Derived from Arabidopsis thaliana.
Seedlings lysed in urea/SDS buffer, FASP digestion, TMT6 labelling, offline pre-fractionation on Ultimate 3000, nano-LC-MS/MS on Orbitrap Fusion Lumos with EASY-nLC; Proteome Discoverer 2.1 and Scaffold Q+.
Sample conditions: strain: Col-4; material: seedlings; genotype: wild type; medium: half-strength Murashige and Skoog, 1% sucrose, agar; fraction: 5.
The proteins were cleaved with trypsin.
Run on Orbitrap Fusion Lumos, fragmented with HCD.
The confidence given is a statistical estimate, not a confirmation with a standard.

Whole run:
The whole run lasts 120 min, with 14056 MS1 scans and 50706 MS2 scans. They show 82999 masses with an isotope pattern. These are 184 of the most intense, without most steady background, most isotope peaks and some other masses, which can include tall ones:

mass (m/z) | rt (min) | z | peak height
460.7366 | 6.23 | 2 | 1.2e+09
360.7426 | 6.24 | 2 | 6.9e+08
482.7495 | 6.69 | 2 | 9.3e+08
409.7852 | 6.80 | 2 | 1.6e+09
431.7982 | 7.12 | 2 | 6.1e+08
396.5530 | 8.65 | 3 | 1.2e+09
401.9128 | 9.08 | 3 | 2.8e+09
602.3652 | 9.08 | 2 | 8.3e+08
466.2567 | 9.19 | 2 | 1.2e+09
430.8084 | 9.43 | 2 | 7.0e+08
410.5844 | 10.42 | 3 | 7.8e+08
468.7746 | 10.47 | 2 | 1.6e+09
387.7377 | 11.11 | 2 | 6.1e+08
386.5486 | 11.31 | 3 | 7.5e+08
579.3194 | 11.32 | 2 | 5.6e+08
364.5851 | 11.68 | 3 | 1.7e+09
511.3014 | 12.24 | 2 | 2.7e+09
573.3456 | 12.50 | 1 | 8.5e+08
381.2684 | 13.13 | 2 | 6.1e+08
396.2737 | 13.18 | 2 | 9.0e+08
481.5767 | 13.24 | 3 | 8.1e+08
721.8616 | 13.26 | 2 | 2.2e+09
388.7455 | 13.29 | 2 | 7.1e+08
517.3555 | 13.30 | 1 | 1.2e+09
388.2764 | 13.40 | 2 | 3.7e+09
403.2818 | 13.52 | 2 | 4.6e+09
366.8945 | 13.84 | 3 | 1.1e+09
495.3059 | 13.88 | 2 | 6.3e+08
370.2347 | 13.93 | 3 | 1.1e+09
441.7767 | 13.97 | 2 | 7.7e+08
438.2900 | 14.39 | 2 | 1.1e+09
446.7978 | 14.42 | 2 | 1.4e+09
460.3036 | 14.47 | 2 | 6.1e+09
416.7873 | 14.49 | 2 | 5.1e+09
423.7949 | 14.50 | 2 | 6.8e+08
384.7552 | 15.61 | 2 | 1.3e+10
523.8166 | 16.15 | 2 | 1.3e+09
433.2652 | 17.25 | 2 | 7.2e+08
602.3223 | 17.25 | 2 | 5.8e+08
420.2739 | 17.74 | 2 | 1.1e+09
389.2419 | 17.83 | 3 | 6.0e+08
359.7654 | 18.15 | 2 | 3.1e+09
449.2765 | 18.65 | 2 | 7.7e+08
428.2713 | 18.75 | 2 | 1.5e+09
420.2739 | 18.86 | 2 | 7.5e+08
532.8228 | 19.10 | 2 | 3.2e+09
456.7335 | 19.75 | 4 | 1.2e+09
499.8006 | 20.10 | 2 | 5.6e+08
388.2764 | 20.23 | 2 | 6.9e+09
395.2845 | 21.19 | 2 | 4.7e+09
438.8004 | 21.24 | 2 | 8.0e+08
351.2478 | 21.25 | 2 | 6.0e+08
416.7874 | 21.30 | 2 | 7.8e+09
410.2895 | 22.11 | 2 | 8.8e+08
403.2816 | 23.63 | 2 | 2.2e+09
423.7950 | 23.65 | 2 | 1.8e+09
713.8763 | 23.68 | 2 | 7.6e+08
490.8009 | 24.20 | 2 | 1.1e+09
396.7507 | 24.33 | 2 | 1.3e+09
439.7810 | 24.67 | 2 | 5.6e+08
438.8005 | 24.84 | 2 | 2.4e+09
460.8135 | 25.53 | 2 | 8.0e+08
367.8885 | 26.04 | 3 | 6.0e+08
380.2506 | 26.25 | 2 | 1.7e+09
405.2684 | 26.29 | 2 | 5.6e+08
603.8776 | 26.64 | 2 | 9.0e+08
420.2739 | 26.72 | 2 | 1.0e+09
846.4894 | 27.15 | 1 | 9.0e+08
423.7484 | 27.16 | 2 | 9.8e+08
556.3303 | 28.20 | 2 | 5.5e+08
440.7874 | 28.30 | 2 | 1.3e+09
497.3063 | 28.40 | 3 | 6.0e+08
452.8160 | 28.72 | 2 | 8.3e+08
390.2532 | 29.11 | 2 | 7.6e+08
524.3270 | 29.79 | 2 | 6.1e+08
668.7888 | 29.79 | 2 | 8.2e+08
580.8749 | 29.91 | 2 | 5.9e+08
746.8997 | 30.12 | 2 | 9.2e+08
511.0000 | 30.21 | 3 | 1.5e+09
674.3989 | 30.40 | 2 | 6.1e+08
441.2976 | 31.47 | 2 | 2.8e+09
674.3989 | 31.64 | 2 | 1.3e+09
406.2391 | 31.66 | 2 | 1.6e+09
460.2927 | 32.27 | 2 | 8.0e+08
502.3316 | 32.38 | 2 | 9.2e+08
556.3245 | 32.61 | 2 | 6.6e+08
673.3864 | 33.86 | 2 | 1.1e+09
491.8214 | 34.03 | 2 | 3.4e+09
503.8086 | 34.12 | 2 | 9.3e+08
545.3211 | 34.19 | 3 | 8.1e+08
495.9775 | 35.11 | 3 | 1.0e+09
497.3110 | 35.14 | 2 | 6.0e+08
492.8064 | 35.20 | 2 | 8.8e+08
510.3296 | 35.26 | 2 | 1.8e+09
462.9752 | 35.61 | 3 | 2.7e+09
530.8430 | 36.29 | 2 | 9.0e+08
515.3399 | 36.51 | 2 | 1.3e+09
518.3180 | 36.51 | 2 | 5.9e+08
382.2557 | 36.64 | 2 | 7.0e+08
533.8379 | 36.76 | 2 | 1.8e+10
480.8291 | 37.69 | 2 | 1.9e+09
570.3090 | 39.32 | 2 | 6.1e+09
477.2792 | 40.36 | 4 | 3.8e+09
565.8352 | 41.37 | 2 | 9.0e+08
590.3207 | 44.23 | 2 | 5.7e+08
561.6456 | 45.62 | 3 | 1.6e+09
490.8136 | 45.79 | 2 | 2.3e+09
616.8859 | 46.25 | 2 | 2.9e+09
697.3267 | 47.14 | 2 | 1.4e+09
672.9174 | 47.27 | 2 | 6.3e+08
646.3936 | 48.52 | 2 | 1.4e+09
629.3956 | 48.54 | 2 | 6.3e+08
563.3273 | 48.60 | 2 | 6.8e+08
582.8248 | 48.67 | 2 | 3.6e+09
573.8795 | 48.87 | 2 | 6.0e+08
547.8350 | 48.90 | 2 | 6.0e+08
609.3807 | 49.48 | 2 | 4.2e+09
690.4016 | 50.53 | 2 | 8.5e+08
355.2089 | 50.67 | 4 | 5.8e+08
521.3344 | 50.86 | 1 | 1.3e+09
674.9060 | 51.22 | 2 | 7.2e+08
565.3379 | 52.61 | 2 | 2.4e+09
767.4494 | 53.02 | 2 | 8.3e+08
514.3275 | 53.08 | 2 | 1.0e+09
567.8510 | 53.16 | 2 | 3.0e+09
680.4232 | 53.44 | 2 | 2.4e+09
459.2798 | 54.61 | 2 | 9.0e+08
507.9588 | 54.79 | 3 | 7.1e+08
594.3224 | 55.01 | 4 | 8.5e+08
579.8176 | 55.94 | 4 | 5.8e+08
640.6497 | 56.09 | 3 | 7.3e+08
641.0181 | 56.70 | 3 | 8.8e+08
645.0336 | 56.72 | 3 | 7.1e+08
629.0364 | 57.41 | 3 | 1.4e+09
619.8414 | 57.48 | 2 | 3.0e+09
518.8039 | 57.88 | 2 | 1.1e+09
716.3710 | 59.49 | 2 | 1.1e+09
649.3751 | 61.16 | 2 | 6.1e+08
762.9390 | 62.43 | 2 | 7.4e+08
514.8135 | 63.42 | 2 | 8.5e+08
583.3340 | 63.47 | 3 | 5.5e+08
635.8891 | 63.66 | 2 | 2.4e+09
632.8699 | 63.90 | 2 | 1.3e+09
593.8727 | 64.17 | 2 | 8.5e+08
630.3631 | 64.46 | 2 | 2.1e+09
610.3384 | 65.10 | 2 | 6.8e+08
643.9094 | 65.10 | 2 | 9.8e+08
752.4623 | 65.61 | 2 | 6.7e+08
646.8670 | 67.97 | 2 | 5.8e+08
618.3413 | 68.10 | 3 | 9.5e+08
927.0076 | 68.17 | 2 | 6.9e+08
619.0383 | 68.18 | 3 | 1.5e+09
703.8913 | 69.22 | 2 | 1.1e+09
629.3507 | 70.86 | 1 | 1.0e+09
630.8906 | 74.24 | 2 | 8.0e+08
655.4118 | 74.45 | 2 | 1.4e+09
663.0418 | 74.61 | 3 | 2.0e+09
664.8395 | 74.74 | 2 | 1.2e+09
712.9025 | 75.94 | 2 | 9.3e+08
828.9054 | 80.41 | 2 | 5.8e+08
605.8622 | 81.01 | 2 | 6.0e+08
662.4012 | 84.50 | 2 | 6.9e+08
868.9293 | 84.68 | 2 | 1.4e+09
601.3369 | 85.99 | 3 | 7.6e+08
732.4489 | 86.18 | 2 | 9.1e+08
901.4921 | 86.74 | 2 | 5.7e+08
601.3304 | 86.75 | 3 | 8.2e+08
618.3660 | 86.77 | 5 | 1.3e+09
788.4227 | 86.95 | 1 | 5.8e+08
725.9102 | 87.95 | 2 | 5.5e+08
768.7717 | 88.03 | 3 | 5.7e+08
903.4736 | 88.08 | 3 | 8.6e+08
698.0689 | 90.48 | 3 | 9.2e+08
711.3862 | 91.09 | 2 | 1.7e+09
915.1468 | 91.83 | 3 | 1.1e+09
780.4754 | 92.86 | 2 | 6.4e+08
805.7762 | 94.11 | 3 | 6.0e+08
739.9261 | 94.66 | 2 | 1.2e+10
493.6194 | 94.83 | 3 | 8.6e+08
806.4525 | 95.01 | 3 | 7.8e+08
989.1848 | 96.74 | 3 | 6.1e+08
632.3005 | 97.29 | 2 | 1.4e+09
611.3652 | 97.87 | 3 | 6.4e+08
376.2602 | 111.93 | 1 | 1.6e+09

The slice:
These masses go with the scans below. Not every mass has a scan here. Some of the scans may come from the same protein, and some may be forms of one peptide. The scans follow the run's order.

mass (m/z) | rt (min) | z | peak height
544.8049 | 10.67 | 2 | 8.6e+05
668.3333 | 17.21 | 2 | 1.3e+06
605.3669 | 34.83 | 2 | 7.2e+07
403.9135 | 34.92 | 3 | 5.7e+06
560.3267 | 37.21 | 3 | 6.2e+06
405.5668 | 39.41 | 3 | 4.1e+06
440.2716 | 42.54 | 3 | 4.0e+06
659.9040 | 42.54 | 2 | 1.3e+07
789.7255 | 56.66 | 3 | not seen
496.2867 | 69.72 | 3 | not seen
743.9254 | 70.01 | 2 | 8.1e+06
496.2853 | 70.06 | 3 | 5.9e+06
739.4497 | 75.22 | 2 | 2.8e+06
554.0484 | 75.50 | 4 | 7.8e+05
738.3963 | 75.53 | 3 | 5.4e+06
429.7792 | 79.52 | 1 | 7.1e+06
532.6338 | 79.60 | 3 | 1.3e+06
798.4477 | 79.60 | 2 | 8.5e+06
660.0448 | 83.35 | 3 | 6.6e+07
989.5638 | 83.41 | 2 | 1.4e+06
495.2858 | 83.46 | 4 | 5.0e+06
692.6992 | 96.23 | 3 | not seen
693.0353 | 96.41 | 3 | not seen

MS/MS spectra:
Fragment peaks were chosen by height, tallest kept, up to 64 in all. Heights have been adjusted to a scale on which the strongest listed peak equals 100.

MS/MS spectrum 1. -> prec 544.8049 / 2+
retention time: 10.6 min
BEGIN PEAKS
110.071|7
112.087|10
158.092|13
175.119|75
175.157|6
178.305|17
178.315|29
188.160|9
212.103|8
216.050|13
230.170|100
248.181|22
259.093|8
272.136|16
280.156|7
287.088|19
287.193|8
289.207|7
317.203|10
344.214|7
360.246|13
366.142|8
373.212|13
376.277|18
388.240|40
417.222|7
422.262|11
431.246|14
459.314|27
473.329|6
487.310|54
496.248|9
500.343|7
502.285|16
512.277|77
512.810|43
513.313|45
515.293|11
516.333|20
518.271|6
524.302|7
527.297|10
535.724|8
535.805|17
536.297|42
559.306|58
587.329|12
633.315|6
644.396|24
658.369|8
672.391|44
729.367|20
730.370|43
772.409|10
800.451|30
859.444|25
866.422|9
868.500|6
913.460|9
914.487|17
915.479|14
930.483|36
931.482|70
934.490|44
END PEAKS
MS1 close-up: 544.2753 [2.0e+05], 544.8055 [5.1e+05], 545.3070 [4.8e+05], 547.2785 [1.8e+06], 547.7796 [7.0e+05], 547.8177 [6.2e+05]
Matched peaks: [(112.087, "imm R-NH3"), (158.092, "y1-NH3"), (175.119, "y1"), (230.170, "tag ion"), (272.136, "y2-NH3"), (289.207, "a1"), (317.203, "b1"), (417.222, "y3"), (431.246, "b2"), (502.285, "b3"), (535.805, "parent-H2O 2+"), (536.297, "parent-NH3 2+"), (559.306, "b4"), (587.329, "y5"), (644.396, "a5"), (658.369, "y6"), (672.391, "b5"), (772.409, "y7"), (800.451, "b6"), (914.487, "b7")]
Best hit: (tmt)-SNAGLQNR (prob. 0.99)

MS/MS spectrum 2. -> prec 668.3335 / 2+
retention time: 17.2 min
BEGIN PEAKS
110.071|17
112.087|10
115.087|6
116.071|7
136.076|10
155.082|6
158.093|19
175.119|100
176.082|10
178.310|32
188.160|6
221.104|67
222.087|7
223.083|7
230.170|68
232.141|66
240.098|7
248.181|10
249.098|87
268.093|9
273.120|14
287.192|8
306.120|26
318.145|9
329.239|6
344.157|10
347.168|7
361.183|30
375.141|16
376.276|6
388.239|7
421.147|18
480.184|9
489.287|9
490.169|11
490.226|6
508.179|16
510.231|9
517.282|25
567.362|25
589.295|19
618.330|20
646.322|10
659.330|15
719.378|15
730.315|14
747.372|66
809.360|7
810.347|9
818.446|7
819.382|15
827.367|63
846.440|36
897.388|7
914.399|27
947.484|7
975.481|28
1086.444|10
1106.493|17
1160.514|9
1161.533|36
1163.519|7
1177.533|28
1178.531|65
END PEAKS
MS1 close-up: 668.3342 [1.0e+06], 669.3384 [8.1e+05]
Matched peaks: [(112.087, "imm R-NH3"), (158.093, "y1-NH3"), (175.119, "y1"), (230.170, "tag ion"), (273.120, "y2-NH3"), (287.192, "b1"), (344.157, "y3-NH3"), (361.183, "y3"), (388.239, "b2"), (489.287, "a3"), (490.226, "y4"), (517.282, "b3"), (589.295, "y5"), (618.330, "b4"), (659.330, "parent-H2O 2+"), (719.378, "a5"), (747.372, "b5"), (818.446, "a6"), (819.382, "y7"), (846.440, "b6"), (947.484, "a7"), (975.481, "b7")]
Best hit: (tmt)-GTETEVEADR (prob. 0.99)

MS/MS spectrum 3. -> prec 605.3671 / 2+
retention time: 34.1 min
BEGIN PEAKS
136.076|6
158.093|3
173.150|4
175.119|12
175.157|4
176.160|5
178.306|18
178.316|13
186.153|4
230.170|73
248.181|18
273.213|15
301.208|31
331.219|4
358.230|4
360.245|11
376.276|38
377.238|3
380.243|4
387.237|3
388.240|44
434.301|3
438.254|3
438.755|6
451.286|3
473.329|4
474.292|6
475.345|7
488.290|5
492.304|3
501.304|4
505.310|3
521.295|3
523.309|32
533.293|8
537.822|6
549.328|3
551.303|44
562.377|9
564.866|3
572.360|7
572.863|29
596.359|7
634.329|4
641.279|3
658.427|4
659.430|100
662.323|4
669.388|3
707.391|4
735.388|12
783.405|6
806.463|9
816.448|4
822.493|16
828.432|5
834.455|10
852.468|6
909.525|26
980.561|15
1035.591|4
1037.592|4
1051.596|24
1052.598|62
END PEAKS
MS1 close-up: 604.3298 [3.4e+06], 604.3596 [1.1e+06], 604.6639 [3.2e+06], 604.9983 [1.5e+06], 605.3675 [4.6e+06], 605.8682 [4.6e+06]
Matched peaks: [(136.076, "imm Y"), (230.170, "tag ion"), (273.213, "a1"), (301.208, "b1"), (360.245, "a2"), (376.276, "y1"), (388.240, "b2"), (475.345, "y2"), (523.309, "a3"), (533.293, "b3-H2O"), (551.303, "b3"), (562.377, "y3"), (596.359, "parent-H2O 2+"), (659.430, "y4"), (707.391, "a5"), (735.388, "b5"), (806.463, "a6"), (816.448, "b6-H2O"), (822.493, "y5"), (834.455, "b6"), (909.525, "y6")]
Best hit: (tmt)-ASYPSVK(tmt) (prob. 0.99)

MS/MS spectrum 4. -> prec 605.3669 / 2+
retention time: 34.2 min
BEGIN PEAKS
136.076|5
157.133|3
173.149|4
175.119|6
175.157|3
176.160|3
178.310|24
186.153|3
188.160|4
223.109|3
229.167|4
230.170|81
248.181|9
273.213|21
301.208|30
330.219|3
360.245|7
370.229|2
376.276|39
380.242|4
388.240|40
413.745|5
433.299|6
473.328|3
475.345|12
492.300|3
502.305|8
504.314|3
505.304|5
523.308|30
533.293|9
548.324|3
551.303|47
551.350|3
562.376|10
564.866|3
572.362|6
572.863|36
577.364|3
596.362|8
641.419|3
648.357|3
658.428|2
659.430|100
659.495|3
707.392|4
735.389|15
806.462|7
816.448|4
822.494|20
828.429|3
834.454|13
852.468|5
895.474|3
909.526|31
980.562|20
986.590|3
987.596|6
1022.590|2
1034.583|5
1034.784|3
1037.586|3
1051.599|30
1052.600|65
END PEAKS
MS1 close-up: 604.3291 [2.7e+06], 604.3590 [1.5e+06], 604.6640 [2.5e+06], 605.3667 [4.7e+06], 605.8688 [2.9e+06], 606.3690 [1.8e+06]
The same precursor as scan 3 and at about the same time. The peaks in common include scan 3's b5, b6, y1, y2, y3, y4, y5 and y6.
Matched peaks: [(136.076, "imm Y"), (230.170, "tag ion"), (273.213, "a1"), (301.208, "b1"), (330.219, "y4 2+"), (360.245, "a2"), (370.229, "b2-H2O"), (376.276, "y1"), (388.240, "b2"), (475.345, "y2"), (523.308, "a3"), (533.293, "b3-H2O"), (551.303, "b3"), (562.376, "y3"), (596.362, "parent-H2O 2+"), (641.419, "y4-H2O"), (648.357, "b4"), (659.430, "y4"), (707.392, "a5"), (735.389, "b5"), (806.462, "a6"), (816.448, "b6-H2O"), (822.494, "y5"), (834.454, "b6"), (909.526, "y6")]
Best hit: (tmt)-ASYPSVK(tmt) (prob. 0.99)

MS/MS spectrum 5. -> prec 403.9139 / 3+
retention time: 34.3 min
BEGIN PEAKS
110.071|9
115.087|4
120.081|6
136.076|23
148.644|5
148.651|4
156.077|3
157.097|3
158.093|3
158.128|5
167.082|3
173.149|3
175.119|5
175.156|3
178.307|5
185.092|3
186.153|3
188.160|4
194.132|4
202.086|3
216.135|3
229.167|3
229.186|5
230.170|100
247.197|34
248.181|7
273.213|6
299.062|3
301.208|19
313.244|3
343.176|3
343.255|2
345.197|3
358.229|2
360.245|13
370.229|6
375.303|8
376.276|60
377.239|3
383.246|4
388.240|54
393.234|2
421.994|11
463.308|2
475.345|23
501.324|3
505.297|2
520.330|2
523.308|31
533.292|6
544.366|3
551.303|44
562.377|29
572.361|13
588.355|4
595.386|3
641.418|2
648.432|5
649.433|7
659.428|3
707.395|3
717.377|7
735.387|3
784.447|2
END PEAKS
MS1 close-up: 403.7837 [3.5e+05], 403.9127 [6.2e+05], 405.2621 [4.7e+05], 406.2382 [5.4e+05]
The same neutral mass as scan 3, at another charge and at about the same time. Shared peaks include scan 3's b1, b2, b3, b5, y1, y2, y3 and y4.
Matched peaks: [(136.076, "imm Y"), (157.097, "internal PS-CO"), (167.082, "internal PS-H2O"), (185.092, "internal PS"), (230.170, "tag ion"), (273.213, "a1"), (301.208, "b1"), (360.245, "a2"), (370.229, "b2-H2O"), (376.276, "y1"), (388.240, "b2"), (475.345, "y2"), (523.308, "a3"), (533.292, "b3-H2O"), (544.366, "y3-H2O"), (551.303, "b3"), (562.377, "y3"), (641.418, "y4-H2O"), (659.428, "y4"), (707.395, "a5"), (717.377, "b5-H2O"), (735.387, "b5")]
Best hit: (tmt)-ASYPSVK(tmt) (prob. 0.99)

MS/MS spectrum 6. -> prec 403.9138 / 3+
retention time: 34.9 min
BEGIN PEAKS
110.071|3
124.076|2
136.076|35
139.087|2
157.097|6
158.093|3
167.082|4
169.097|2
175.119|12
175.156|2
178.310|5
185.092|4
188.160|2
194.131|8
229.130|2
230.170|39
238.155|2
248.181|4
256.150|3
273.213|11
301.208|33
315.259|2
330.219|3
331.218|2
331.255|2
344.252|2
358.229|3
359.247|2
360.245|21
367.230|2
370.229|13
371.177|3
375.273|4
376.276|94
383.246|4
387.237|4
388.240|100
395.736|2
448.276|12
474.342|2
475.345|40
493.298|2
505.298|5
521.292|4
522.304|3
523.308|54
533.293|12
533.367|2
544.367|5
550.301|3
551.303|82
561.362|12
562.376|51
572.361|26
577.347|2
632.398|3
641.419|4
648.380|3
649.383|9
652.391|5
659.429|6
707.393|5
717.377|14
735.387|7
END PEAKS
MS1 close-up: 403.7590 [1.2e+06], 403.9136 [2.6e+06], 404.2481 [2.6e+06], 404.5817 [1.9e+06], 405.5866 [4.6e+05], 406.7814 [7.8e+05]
The same neutral mass as scan 3, in a different charge state. Shared peaks include scan 3's b1, b2, b3, b5, y1, y2, y3 and y4.
Matched peaks: [(136.076, "imm Y"), (157.097, "internal PS-CO"), (167.082, "internal PS-H2O"), (185.092, "internal PS"), (230.170, "tag ion"), (273.213, "a1"), (301.208, "b1"), (330.219, "y4 2+"), (359.247, "y1-NH3"), (360.245, "a2"), (370.229, "b2-H2O"), (376.276, "y1"), (388.240, "b2"), (475.345, "y2"), (523.308, "a3"), (533.293, "b3-H2O"), (544.367, "y3-H2O"), (551.303, "b3"), (562.376, "y3"), (641.419, "y4-H2O"), (659.429, "y4"), (707.393, "a5"), (717.377, "b5-H2O"), (735.387, "b5")]
Best hit: (tmt)-ASYPSVK(tmt) (prob. 0.98)

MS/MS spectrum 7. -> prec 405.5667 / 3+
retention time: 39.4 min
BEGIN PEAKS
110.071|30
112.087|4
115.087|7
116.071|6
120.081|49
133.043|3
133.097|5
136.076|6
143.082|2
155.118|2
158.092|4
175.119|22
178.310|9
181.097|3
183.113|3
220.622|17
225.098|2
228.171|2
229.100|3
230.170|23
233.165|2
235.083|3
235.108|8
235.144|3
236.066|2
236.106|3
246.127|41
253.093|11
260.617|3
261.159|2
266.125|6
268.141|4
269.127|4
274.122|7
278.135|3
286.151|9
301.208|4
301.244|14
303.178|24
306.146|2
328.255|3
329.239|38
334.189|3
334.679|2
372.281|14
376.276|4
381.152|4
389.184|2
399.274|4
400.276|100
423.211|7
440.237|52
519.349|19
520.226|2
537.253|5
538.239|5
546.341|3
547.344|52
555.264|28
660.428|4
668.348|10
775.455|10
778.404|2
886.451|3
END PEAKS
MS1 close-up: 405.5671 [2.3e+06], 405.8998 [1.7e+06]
Matched peaks: [(110.071, "imm H"), (112.087, "imm R-NH3"), (120.081, "imm F"), (158.092, "y1-NH3"), (175.119, "y1"), (220.622, "y3 2+"), (225.098, "internal DH-CO"), (230.170, "tag ion"), (233.165, "internal FL-CO"), (253.093, "internal DH"), (261.159, "internal FL"), (266.125, "internal HQ"), (269.127, "y4-H2O 2+"), (278.135, "y4 2+"), (286.151, "y2-NH3"), (301.244, "a1"), (303.178, "y2"), (329.239, "b1"), (334.679, "y5 2+"), (372.281, "a2"), (381.152, "internal DHQ"), (400.276, "b2"), (423.211, "y3-NH3"), (440.237, "y3"), (519.349, "a3"), (537.253, "y4-H2O"), (538.239, "y4-NH3"), (547.344, "b3"), (555.264, "y4"), (660.428, "b4"), (668.348, "y5"), (775.455, "b5"), (886.451, "y7")]
Best hit: (tmt)-VAFLDHQR (prob. 0.99)

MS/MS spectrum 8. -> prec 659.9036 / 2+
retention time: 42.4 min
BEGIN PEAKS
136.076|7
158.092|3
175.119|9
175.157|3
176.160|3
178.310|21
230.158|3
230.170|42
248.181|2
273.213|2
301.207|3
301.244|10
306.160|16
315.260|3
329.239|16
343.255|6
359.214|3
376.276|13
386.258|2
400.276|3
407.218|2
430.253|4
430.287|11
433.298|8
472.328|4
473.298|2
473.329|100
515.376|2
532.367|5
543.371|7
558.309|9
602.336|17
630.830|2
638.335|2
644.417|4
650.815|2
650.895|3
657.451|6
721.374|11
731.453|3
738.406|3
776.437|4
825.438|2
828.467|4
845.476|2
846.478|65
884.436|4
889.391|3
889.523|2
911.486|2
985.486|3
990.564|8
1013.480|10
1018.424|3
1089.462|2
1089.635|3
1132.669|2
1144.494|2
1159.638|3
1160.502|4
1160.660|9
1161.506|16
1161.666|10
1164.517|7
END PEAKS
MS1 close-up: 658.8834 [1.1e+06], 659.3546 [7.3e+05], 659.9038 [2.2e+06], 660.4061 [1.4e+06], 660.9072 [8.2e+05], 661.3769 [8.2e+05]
Matched peaks: [(230.170, "tag ion"), (301.244, "a1"), (329.239, "b1"), (376.276, "y1"), (430.287, "b2"), (473.329, "y2"), (515.376, "a3"), (543.371, "b3"), (644.417, "b4"), (650.895, "parent-H2O 2+"), (731.453, "b5"), (776.437, "y5"), (828.467, "b6-H2O"), (846.478, "b6"), (889.523, "y6"), (990.564, "y7")]
Best hit: (tmt)-VTLTSDPK(tmt) (prob. 0.99)
Probably mixed in: (tmt)-AEQYYEMR, 2+, precursor 659.82. Ions: y1 175.119, y2 306.160, b2 430.253, b3 558.309, b4 721.374, b5 884.436, y6 889.391, b6 1013.480

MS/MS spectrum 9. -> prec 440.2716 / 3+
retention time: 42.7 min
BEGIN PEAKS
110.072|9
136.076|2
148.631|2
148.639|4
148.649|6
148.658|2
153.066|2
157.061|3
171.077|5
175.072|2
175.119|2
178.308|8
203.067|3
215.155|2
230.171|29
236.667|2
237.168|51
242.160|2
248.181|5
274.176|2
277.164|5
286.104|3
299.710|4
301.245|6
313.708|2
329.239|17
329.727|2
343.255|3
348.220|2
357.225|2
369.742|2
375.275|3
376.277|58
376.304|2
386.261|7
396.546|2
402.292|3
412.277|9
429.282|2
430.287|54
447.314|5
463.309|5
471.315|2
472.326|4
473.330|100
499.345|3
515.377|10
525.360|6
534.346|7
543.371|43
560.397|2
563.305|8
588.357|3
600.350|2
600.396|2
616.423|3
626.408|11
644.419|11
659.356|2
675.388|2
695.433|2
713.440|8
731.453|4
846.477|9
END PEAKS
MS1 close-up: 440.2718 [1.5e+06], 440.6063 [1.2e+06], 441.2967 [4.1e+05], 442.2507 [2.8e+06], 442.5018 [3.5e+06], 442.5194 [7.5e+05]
Same neutral mass as scan 8, at another charge and at about the same time. Shared peaks include scan 8's b1, b2, b3, b4, b5, b6, y1 and y2.
Matched peaks: [(175.072, "internal SD-CO"), (203.067, "internal SD"), (230.171, "tag ion"), (237.168, "y2 2+"), (301.245, "a1"), (329.239, "b1"), (376.277, "y1"), (402.292, "a2"), (412.277, "b2-H2O"), (430.287, "b2"), (473.330, "y2"), (515.377, "a3"), (525.360, "b3-H2O"), (543.371, "b3"), (588.357, "y3"), (616.423, "a4"), (626.408, "b4-H2O"), (644.419, "b4"), (675.388, "y4"), (713.440, "b5-H2O"), (731.453, "b5"), (846.477, "b6")]
Best hit: (tmt)-VTLTSDPK(tmt) (prob. 0.99)

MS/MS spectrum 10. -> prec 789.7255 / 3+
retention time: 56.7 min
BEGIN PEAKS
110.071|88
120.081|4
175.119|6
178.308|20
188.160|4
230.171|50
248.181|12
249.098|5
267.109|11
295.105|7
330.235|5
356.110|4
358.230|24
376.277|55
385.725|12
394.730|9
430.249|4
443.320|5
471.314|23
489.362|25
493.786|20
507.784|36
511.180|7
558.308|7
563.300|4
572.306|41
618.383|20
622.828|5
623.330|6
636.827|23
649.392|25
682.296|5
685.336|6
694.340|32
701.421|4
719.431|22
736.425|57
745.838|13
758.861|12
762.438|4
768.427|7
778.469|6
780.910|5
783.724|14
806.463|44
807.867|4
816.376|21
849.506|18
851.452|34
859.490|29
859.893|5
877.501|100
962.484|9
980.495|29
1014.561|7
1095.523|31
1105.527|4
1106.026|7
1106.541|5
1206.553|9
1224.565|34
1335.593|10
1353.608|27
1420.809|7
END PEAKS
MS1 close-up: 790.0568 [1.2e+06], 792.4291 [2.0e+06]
Matched peaks: [(110.071, "imm H"), (120.081, "imm F"), (230.171, "tag ion"), (249.098, "internal HE-H2O"), (267.109, "internal HE"), (330.235, "a1"), (358.230, "b1"), (376.277, "y1"), (443.320, "a2"), (471.314, "b2"), (489.362, "y2"), (507.784, "b7 2+"), (511.180, "internal HEED"), (563.300, "b8-H2O 2+"), (572.306, "b8 2+"), (618.383, "b3"), (636.827, "b9 2+"), (649.392, "y3"), (685.336, "b10-H2O 2+"), (694.340, "b10 2+"), (701.421, "b4-H2O"), (719.431, "b4"), (736.425, "y4"), (745.838, "y10 2+"), (758.861, "b11 2+"), (778.469, "a5"), (783.724, "parent-H2O 3+"), (806.463, "b5"), (807.867, "b12-NH3 2+"), (816.376, "b12 2+"), (849.506, "a6"), (851.452, "y5"), (859.490, "b6-H2O"), (859.893, "b13 2+"), (877.501, "b6"), (962.484, "y6-H2O"), (980.495, "y6"), (1014.561, "b7"), (1095.523, "y7"), (1206.553, "y8-H2O"), (1224.565, "y8"), (1335.593, "y9-H2O"), (1353.608, "y9")]
Best hit: (tmt)-QIFTSAHEEDEDSC(cam)LK(tmt) (prob. 0.99)

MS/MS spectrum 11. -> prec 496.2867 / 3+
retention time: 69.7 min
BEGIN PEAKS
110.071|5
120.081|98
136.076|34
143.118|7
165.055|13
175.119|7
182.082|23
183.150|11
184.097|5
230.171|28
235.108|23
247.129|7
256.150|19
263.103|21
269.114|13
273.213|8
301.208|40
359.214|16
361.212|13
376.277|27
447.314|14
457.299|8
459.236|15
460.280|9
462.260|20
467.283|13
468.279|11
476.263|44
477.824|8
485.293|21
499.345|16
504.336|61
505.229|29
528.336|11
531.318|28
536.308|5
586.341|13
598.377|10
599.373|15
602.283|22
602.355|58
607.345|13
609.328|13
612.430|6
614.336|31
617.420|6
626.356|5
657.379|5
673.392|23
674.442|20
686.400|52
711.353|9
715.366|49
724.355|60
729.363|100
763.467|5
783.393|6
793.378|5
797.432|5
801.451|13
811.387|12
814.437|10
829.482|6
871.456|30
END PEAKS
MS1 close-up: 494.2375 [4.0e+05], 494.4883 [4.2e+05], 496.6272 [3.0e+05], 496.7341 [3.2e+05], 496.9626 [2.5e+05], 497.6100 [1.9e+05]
Matched peaks: [(120.081, "imm F"), (175.119, "y1"), (230.171, "tag ion"), (361.212, "b1"), (459.236, "y4-NH3"), (460.280, "b2"), (476.263, "y4"), (531.318, "b3"), (602.355, "b4"), (673.392, "b5"), (686.400, "y6"), (797.432, "y7-NH3"), (801.451, "b6")]
Best hit: (tmt)-MVAAAQPIPGFR (prob. 0.99)
Probably mixed in: (tmt)-C(cam)DPLVGLGAK(tmt), 3+, precursor 496.63. Ions: y1 376.277, y2 447.314, y3 504.336, b2 505.229, b3 602.283, y4 617.420, y5 674.442, b4 715.366, b5 814.437, b6 871.456

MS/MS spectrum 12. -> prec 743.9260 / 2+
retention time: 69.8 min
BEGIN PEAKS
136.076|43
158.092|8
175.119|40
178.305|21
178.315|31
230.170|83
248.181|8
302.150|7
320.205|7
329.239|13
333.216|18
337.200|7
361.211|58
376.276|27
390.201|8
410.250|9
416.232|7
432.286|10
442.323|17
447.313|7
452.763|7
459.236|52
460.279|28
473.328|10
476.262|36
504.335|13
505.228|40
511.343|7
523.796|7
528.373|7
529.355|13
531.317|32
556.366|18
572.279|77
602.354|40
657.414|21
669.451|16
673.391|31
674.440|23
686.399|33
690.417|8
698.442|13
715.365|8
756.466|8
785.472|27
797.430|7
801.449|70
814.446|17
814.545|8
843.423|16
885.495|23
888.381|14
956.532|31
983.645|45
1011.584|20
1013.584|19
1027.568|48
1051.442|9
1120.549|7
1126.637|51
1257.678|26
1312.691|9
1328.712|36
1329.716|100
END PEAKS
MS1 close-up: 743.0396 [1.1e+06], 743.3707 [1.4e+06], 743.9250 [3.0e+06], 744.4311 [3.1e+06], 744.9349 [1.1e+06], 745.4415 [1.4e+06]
The same neutral mass as scan 11, at another charge and at about the same time. The peaks in common include scan 11's b2, b3, b4, b5, b6, y1, y4 and y6.
Matched peaks: [(158.092, "y1-NH3"), (175.119, "y1"), (230.170, "tag ion"), (302.150, "internal PGF"), (333.216, "a1"), (361.211, "b1"), (432.286, "a2"), (459.236, "y4-NH3"), (460.279, "b2"), (476.262, "y4"), (531.317, "b3"), (602.354, "b4"), (673.391, "b5"), (686.399, "y6"), (797.430, "y7-NH3"), (801.449, "b6"), (885.495, "y8"), (956.532, "y9"), (1011.584, "b8"), (1027.568, "y10"), (1126.637, "y11")]
Best hit: (tmt)-MVAAAQPIPGFR (prob. 0.99)
Probably mixed in: (tmt)-C(cam)DPLVGLGAK(tmt), 2+, precursor 744.44. Ions: y1 376.276, y2 447.313, y3 504.335, b2 505.228, y5 674.440, b4 715.365, y8 983.645

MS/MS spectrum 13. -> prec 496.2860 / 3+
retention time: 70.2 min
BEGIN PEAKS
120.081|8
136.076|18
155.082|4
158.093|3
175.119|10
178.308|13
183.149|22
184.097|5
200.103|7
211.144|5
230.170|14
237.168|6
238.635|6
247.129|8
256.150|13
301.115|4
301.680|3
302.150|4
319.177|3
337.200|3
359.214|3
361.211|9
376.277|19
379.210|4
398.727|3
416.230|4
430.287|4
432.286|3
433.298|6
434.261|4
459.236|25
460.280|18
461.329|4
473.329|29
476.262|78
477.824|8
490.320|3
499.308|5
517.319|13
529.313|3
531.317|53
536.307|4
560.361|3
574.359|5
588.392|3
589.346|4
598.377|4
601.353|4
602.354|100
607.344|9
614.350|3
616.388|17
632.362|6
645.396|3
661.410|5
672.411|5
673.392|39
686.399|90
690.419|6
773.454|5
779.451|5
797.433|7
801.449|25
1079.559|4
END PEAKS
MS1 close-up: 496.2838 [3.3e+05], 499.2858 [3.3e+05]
The same neutral mass as scan 12, in a different charge state and at about the same time. The peaks in common include scan 12's b2, b3, b4, b5, b6, y1, y4 and y6.
Matched peaks: [(120.081, "imm F"), (155.082, "internal PG"), (158.093, "y1-NH3"), (175.119, "y1"), (183.149, "internal PI-CO"), (200.103, "internal AQ"), (211.144, "internal PI"), (230.170, "tag ion"), (238.635, "y4 2+"), (302.150, "internal PGF"), (361.211, "b1"), (379.210, "y3"), (432.286, "a2"), (459.236, "y4-NH3"), (460.280, "b2"), (476.262, "y4"), (531.317, "b3"), (574.359, "a4"), (589.346, "y5"), (602.354, "b4"), (645.396, "a5"), (673.392, "b5"), (686.399, "y6"), (773.454, "a6"), (797.433, "y7-NH3"), (801.449, "b6")]
Best hit: (tmt)-MVAAAQPIPGFR (prob. 0.99)

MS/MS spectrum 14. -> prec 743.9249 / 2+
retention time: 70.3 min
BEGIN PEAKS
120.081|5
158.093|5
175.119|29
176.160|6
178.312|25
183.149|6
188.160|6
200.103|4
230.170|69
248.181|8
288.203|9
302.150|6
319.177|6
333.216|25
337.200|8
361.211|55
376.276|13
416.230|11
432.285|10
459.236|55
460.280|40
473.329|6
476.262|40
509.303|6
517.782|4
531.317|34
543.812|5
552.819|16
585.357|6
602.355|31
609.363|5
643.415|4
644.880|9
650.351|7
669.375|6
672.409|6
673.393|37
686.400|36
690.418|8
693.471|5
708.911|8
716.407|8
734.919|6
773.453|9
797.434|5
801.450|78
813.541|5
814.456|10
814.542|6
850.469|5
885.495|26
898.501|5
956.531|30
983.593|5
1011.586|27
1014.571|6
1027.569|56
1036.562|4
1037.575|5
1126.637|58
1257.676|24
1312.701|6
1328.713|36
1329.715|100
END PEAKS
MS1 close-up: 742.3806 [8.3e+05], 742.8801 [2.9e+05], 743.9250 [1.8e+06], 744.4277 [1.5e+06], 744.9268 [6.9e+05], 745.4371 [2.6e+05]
Same neutral mass as scan 13, at another charge and at about the same time. Shared peaks include scan 13's b2, b3, b4, b5, b6, y1, y4 and y6.
Matched peaks: [(120.081, "imm F"), (158.093, "y1-NH3"), (175.119, "y1"), (200.103, "internal AQ"), (230.170, "tag ion"), (302.150, "internal PGF"), (333.216, "a1"), (361.211, "b1"), (432.285, "a2"), (459.236, "y4-NH3"), (460.280, "b2"), (476.262, "y4"), (531.317, "b3"), (602.355, "b4"), (669.375, "y6-NH3"), (673.393, "b5"), (686.400, "y6"), (734.919, "parent-H2O 2+"), (773.453, "a6"), (797.434, "y7-NH3"), (801.450, "b6"), (814.456, "y7"), (885.495, "y8"), (898.501, "b7"), (956.531, "y9"), (983.593, "a8"), (1011.586, "b8"), (1027.569, "y10"), (1126.637, "y11")]
Best hit: (tmt)-MVAAAQPIPGFR (prob. 0.99)

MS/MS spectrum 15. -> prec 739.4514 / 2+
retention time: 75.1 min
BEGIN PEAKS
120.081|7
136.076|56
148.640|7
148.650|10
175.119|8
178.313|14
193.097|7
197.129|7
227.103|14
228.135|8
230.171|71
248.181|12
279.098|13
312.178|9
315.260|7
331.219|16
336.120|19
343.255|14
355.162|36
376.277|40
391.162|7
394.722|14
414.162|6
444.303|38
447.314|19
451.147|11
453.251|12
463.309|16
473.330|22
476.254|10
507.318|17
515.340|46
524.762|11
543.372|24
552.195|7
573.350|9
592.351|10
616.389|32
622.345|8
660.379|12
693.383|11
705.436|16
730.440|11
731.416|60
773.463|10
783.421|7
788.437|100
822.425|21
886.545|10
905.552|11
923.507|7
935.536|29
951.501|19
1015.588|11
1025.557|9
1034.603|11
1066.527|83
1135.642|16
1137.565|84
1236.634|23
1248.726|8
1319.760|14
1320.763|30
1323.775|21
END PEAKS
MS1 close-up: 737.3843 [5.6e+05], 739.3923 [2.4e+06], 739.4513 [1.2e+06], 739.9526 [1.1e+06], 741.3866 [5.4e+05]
Matched peaks: [(230.171, "tag ion"), (315.260, "a1"), (343.255, "b1"), (376.277, "y1"), (444.303, "b2"), (463.309, "y2"), (573.350, "b3"), (592.351, "y3"), (660.379, "b4"), (705.436, "y4"), (730.440, "parent-H2O 2+"), (773.463, "b5"), (886.545, "b6"), (905.552, "y6"), (1015.588, "b7"), (1034.603, "y7"), (1135.642, "y8")]
Best hit: (tmt)-LTESILESK(tmt) (prob. 0.99)

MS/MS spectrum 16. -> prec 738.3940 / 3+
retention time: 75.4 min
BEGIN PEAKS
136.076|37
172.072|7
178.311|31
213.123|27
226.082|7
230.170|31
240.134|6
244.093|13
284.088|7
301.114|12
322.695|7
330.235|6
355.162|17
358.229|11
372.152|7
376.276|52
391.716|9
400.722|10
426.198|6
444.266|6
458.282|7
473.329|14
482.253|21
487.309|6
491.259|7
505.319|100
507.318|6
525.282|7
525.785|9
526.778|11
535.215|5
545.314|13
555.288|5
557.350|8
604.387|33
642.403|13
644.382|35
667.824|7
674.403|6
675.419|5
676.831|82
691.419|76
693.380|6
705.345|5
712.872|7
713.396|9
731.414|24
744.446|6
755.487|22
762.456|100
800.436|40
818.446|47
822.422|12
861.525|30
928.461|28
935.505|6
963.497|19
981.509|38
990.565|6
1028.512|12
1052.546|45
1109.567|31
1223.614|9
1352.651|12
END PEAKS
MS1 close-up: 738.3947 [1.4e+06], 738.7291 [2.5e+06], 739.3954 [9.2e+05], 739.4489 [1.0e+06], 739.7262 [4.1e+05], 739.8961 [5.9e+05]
Matched peaks: [(136.076, "imm Y"), (172.072, "internal GN"), (226.082, "internal NE-H2O"), (230.170, "tag ion"), (244.093, "internal NE"), (301.114, "internal GNE"), (372.152, "internal AGNE"), (376.276, "y1"), (444.266, "b2"), (487.309, "y2-H2O"), (505.319, "y2"), (545.314, "b3"), (604.387, "y3"), (644.382, "b4"), (691.419, "y4"), (731.414, "b5"), (744.446, "y5-H2O"), (762.456, "y5"), (800.436, "b6-H2O"), (818.446, "b6"), (861.525, "y6"), (963.497, "b7-H2O"), (981.509, "b7"), (990.565, "y7"), (1052.546, "b8"), (1109.567, "b9"), (1223.614, "b10"), (1352.651, "b11")]
Best hit: (tmt)-VDTVSSYAGNEVASVEK(tmt) (prob. 0.99)

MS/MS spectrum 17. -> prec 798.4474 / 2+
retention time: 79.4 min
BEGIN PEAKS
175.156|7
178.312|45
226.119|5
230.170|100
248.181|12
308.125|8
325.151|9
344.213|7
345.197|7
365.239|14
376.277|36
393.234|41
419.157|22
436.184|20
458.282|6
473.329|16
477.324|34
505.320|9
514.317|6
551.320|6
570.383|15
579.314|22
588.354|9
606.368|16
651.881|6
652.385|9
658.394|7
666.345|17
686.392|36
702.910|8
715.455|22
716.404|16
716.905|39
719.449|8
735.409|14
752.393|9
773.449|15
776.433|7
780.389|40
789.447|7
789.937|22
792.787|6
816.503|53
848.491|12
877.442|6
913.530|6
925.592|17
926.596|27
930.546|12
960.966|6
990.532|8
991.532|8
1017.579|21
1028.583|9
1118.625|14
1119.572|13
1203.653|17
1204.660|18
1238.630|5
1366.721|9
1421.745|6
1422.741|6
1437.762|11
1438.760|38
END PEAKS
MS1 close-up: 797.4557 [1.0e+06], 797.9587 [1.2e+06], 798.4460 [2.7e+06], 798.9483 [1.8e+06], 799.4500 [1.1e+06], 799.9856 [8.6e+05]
Matched peaks: [(230.170, "tag ion"), (365.239, "a1"), (376.277, "y1"), (393.234, "b1"), (477.324, "y2"), (551.320, "a2"), (579.314, "b2"), (588.354, "y3-H2O"), (606.368, "y3"), (666.345, "b3"), (719.449, "y4"), (752.393, "a4"), (780.389, "b4"), (789.447, "parent-H2O 2+"), (789.937, "parent-NH3 2+"), (816.503, "y5"), (877.442, "b5"), (930.546, "y6"), (990.532, "b6"), (991.532, "b6 M+1"), (1017.579, "y7"), (1119.572, "b7"), (1203.653, "y8"), (1204.660, "y8 M+1")]
Best hit: (tmt)-YWSNPLETK(tmt) (prob. 0.99)

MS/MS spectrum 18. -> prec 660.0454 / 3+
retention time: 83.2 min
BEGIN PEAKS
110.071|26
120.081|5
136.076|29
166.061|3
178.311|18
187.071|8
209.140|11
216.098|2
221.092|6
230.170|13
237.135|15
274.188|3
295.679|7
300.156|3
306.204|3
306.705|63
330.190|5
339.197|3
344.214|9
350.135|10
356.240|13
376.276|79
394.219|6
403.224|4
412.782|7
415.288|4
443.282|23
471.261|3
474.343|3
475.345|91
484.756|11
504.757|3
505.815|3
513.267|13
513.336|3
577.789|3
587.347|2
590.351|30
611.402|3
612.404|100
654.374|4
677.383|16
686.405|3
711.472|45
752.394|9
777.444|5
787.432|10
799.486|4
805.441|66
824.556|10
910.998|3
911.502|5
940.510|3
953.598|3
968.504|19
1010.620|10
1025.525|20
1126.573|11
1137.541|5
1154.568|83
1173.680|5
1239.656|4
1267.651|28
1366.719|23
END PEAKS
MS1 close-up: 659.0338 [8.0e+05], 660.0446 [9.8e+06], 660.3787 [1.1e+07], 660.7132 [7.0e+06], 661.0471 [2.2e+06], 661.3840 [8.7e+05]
Matched peaks: [(110.071, "imm H"), (120.081, "imm F"), (136.076, "imm Y"), (187.071, "internal GE"), (209.140, "internal VH-CO"), (216.098, "internal SQ"), (221.092, "internal YG"), (230.170, "tag ion"), (237.135, "internal VH"), (300.156, "internal GEI"), (306.705, "y3 2+"), (344.214, "b1"), (350.135, "internal YGE"), (356.240, "y4 2+"), (376.276, "y1"), (412.782, "y5 2+"), (415.288, "a2"), (443.282, "b2"), (475.345, "y2"), (505.815, "y7 2+"), (587.347, "y8 2+"), (590.351, "b3"), (612.404, "y3"), (654.374, "parent-NH3 3+"), (677.383, "b4"), (711.472, "y4"), (752.394, "b11 2+"), (777.444, "a5"), (787.432, "b5-H2O"), (805.441, "b5"), (824.556, "y5"), (940.510, "a6"), (953.598, "y6"), (968.504, "b6"), (1010.620, "y7"), (1025.525, "b7"), (1126.573, "a8"), (1137.541, "b8-NH3"), (1154.568, "b8"), (1173.680, "y8"), (1239.656, "a9"), (1267.651, "b9"), (1366.719, "b10")]
Best hit: (tmt)-NVFSQYGEIVHVK(tmt) (prob. 0.99)

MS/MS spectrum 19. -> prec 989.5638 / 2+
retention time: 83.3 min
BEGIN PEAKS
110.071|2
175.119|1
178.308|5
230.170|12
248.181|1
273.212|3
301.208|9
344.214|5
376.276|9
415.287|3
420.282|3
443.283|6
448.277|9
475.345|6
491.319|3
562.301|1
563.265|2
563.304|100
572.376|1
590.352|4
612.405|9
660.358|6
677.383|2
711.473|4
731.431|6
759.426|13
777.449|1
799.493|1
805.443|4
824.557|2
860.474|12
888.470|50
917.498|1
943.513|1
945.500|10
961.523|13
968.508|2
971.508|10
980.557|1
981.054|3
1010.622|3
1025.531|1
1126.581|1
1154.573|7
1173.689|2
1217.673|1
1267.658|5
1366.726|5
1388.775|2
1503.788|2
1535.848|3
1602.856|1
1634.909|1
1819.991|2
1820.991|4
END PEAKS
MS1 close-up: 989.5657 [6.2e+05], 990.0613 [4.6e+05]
Same neutral mass as scan 18, at another charge and at about the same time. Shared peaks include scan 18's b10, y1, y2, y3, y4, y5, y7 and y8.
Matched peaks: [(110.071, "imm H"), (230.170, "tag ion"), (344.214, "b1"), (376.276, "y1"), (415.287, "a2"), (443.283, "b2"), (475.345, "y2"), (590.352, "b3"), (612.405, "y3"), (660.358, "b4-NH3"), (677.383, "b4"), (711.473, "y4"), (759.426, "y11-H2O 2+"), (777.449, "a5"), (805.443, "b5"), (824.557, "y5"), (968.508, "b6"), (980.557, "parent-H2O 2+"), (981.054, "parent-NH3 2+"), (1010.622, "y7"), (1025.531, "b7"), (1126.581, "a8"), (1154.573, "b8"), (1173.689, "y8"), (1267.658, "b9"), (1366.726, "b10"), (1388.775, "y10"), (1503.788, "b11"), (1535.848, "y11"), (1602.856, "b12"), (1634.909, "y12")]
Best hit: (tmt)-NVFSQYGEIVHVK(tmt) (prob. 0.99)

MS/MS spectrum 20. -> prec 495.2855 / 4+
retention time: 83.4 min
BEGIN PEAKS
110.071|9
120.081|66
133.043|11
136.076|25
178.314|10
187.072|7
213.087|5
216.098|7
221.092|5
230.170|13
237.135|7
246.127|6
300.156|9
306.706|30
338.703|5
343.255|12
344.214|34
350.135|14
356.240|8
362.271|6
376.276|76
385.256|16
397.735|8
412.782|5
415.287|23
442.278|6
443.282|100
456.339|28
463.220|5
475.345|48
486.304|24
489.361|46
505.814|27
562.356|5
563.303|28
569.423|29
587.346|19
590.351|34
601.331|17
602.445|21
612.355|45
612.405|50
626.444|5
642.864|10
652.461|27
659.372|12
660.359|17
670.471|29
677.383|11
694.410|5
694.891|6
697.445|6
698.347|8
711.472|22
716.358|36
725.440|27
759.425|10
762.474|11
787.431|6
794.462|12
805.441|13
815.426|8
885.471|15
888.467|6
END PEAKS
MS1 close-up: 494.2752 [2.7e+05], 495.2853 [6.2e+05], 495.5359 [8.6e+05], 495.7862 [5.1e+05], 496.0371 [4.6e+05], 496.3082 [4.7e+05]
Same neutral mass as scan 19, at another charge and at about the same time. The peaks in common include that scan's b2, b3, b4, b5, y1, y2, y3 and y4.
Matched peaks: [(110.071, "imm H"), (120.081, "imm F"), (136.076, "imm Y"), (187.072, "internal GE"), (216.098, "internal SQ"), (221.092, "internal YG"), (230.170, "tag ion"), (237.135, "internal VH"), (300.156, "internal GEI"), (306.706, "y3 2+"), (344.214, "b1"), (350.135, "internal YGE"), (356.240, "y4 2+"), (376.276, "y1"), (412.782, "y5 2+"), (415.287, "a2"), (443.282, "b2"), (463.220, "internal YGEI"), (475.345, "y2"), (505.814, "y7 2+"), (562.356, "a3"), (587.346, "y8 2+"), (590.351, "b3"), (612.405, "y3"), (642.864, "y9-NH3 2+"), (659.372, "b4-H2O"), (660.359, "b4-NH3"), (677.383, "b4"), (694.891, "y10 2+"), (711.472, "y4"), (759.425, "y11-H2O 2+"), (787.431, "b5-H2O"), (805.441, "b5")]
Best hit: (tmt)-NVFSQYGEIVHVK(tmt) (prob. 0.99)
Probably mixed in: (tmt)-IILTVDDTPIR, 3+, precursor 495.64. Ions: y3 385.256, b2 456.339, y4 486.304, b3 569.423, y5 601.331, b4 670.471, y6 716.358, y7 815.426

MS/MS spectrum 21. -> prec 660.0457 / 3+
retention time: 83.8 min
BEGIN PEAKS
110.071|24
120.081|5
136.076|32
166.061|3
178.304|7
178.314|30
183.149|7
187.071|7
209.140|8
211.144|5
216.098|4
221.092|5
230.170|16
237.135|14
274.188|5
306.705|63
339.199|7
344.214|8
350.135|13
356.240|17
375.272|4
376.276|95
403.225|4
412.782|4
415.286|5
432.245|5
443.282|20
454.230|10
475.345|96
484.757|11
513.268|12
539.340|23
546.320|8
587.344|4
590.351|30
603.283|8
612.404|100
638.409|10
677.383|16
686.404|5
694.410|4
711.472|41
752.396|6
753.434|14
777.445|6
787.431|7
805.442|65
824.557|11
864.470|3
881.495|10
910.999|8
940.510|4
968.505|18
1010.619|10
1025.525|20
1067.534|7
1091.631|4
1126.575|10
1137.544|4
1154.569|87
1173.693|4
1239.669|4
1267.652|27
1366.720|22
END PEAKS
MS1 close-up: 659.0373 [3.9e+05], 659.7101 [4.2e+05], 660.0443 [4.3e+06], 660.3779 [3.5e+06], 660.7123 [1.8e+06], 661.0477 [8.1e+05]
Same precursor as scan 18. The peaks in common include that scan's y3 2+, y4, y4 2+, y5, y5 2+, y7, y8 and y8 2+.
Matched peaks: [(110.071, "imm H"), (120.081, "imm F"), (136.076, "imm Y"), (187.071, "internal GE"), (209.140, "internal VH-CO"), (216.098, "internal SQ"), (221.092, "internal YG"), (230.170, "tag ion"), (237.135, "internal VH"), (306.705, "y3 2+"), (344.214, "b1"), (350.135, "internal YGE"), (356.240, "y4 2+"), (376.276, "y1"), (412.782, "y5 2+"), (415.286, "a2"), (443.282, "b2"), (475.345, "y2"), (587.344, "y8 2+"), (590.351, "b3"), (612.404, "y3"), (677.383, "b4"), (711.472, "y4"), (752.396, "b11 2+"), (777.445, "a5"), (787.431, "b5-H2O"), (805.442, "b5"), (824.557, "y5"), (940.510, "a6"), (968.505, "b6"), (1010.619, "y7"), (1025.525, "b7"), (1126.575, "a8"), (1137.544, "b8-NH3"), (1154.569, "b8"), (1173.693, "y8"), (1267.652, "b9"), (1366.720, "b10")]
Best hit: (tmt)-NVFSQYGEIVHVK(tmt) (prob. 0.99)

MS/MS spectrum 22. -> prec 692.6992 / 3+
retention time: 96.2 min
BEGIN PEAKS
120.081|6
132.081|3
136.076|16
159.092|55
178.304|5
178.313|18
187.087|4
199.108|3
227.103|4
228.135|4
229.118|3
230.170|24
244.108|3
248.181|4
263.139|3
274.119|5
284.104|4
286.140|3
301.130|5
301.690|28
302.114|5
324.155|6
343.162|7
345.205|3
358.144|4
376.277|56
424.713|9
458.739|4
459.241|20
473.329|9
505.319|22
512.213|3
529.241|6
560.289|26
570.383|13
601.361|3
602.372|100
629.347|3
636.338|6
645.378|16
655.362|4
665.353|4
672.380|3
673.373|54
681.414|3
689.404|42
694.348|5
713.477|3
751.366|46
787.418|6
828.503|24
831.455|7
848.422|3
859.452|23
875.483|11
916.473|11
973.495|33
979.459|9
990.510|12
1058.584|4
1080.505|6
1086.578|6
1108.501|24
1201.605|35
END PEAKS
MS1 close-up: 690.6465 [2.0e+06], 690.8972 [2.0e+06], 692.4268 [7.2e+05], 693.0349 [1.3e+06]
Matched peaks: [(159.092, "imm W"), (199.108, "internal PE-CO"), (227.103, "internal PE"), (228.135, "internal GGL"), (229.118, "internal LD"), (230.170, "tag ion"), (244.108, "internal WG"), (274.119, "internal WS"), (286.140, "internal GLD"), (301.130, "internal WGG"), (301.690, "y3 2+"), (302.114, "internal DW"), (343.162, "internal GGLD"), (345.205, "y4 2+"), (376.277, "y1"), (459.241, "b3"), (505.319, "y2"), (560.289, "b4"), (602.372, "y3"), (645.378, "a5"), (655.362, "b5-H2O"), (672.380, "y4-NH3"), (673.373, "b5"), (689.404, "y4"), (831.455, "a6"), (859.452, "b6"), (875.483, "y5"), (916.473, "b7"), (973.495, "b8"), (990.510, "y6"), (1058.584, "a9"), (1086.578, "b9"), (1201.605, "b10")]
Best hit: (tmt)-GGDTIWGGLDWSPEK(tmt) (prob. 0.99)

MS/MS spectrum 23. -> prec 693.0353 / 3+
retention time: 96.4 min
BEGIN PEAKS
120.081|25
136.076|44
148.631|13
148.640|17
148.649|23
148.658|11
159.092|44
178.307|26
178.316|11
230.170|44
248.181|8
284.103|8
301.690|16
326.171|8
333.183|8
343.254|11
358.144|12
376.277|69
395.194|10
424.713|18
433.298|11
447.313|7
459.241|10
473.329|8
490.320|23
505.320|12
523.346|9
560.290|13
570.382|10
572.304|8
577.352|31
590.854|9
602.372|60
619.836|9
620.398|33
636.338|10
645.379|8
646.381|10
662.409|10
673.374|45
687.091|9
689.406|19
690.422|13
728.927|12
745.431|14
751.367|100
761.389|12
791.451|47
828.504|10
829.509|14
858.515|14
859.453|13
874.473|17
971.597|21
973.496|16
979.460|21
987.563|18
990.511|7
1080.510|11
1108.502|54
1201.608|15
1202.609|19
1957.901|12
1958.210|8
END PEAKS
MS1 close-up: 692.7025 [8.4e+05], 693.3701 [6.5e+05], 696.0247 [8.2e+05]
Matched peaks: [(159.092, "imm W"), (230.170, "tag ion"), (301.690, "y3 2+"), (376.277, "y1"), (459.241, "b3"), (505.320, "y2"), (560.290, "b4"), (572.304, "y8-NH3 2+"), (602.372, "y3"), (645.379, "a5"), (646.381, "a5 M+1"), (673.374, "b5"), (689.406, "y4"), (859.453, "b6"), (973.496, "b8"), (990.511, "y6"), (1201.608, "b10"), (1202.609, "b10 M+1")]
Best hit: (tmt)-GGDTIWGGLDWSPEK(tmt) at M+1 (prob. 0.99)

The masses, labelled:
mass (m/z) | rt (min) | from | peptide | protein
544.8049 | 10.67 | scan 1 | (tmt)-SNAGLQNR | very-long-chain 3-oxoacyl-CoA synthase (A0A7G2ES50)
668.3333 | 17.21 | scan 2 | (tmt)-GTETEVEADR | very-long-chain 3-oxoacyl-CoA synthase (A0A7G2ES50)
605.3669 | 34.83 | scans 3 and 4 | (tmt)-ASYPSVK(tmt) | RBP45B
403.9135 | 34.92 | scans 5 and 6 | (tmt)-ASYPSVK(tmt) | RBP45B
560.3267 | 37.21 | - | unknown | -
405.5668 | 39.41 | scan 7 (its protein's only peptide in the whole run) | (tmt)-VAFLDHQR | BZIP34 (or a close relative) (rests on one peptide)
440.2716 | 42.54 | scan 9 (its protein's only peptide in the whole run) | (tmt)-VTLTSDPK(tmt) | At1g77710 (rests on one peptide)
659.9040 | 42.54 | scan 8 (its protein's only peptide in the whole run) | (tmt)-VTLTSDPK(tmt) | At1g77710 (rests on one peptide)
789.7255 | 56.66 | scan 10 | (tmt)-QIFTSAHEEDEDSC(cam)LK(tmt) | PDAT1
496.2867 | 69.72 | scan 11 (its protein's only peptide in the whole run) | (tmt)-MVAAAQPIPGFR | peptidylprolyl isomerase (A0A654EXL8) (rests on one peptide)
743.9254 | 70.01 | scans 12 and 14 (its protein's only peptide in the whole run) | (tmt)-MVAAAQPIPGFR | peptidylprolyl isomerase (A0A654EXL8) (rests on one peptide)
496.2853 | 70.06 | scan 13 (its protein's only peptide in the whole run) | (tmt)-MVAAAQPIPGFR | peptidylprolyl isomerase (A0A654EXL8) (rests on one peptide)
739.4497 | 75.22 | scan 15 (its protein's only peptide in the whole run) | (tmt)-LTESILESK(tmt) | MAP70.2 (rests on one peptide)
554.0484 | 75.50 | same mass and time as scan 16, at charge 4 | (tmt)-VDTVSSYAGNEVASVEK(tmt) | very-long-chain 3-oxoacyl-CoA synthase (A0A7G2ES50)
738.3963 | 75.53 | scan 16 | (tmt)-VDTVSSYAGNEVASVEK(tmt) | very-long-chain 3-oxoacyl-CoA synthase (A0A7G2ES50)
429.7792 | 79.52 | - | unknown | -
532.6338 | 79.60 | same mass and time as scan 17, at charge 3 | (tmt)-YWSNPLETK(tmt) | PDAT1 (or a close relative)
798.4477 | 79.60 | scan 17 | (tmt)-YWSNPLETK(tmt) | PDAT1 (or a close relative)
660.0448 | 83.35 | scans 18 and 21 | (tmt)-NVFSQYGEIVHVK(tmt) | RBP45B
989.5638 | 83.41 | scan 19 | (tmt)-NVFSQYGEIVHVK(tmt) | RBP45B
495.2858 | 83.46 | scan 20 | (tmt)-NVFSQYGEIVHVK(tmt) | RBP45B
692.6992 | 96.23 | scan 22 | (tmt)-GGDTIWGGLDWSPEK(tmt) | PDAT1
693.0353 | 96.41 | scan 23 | (tmt)-GGDTIWGGLDWSPEK(tmt) at M+1 | PDAT1

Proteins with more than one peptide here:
- Scans 1, 2 and 16: 3 peptides of very-long-chain 3-oxoacyl-CoA synthase (AT9943_LOCUS13404, A0A7G2ES50). These scans cover residues 193-200, 302-311 and 419-435 of its 866 residues.
- Scans 3, 4, 5, 6, 18, 19, 20 and 21: 2 peptides of Polyadenylate-binding protein RBP45B (RBP45B, Q9SAB3). These scans cover residues 177-183 and 279-291 of its 405 residues.
- Scans 10, 17, 22 and 23: 3 peptides of Phospholipid:diacylglycerol acyltransferase 1 (PDAT1, Q9FNA9). These scans cover residues 355-369, 503-511 and 549-564 of its 671 residues. 1 of the peptides could also come from a close relative.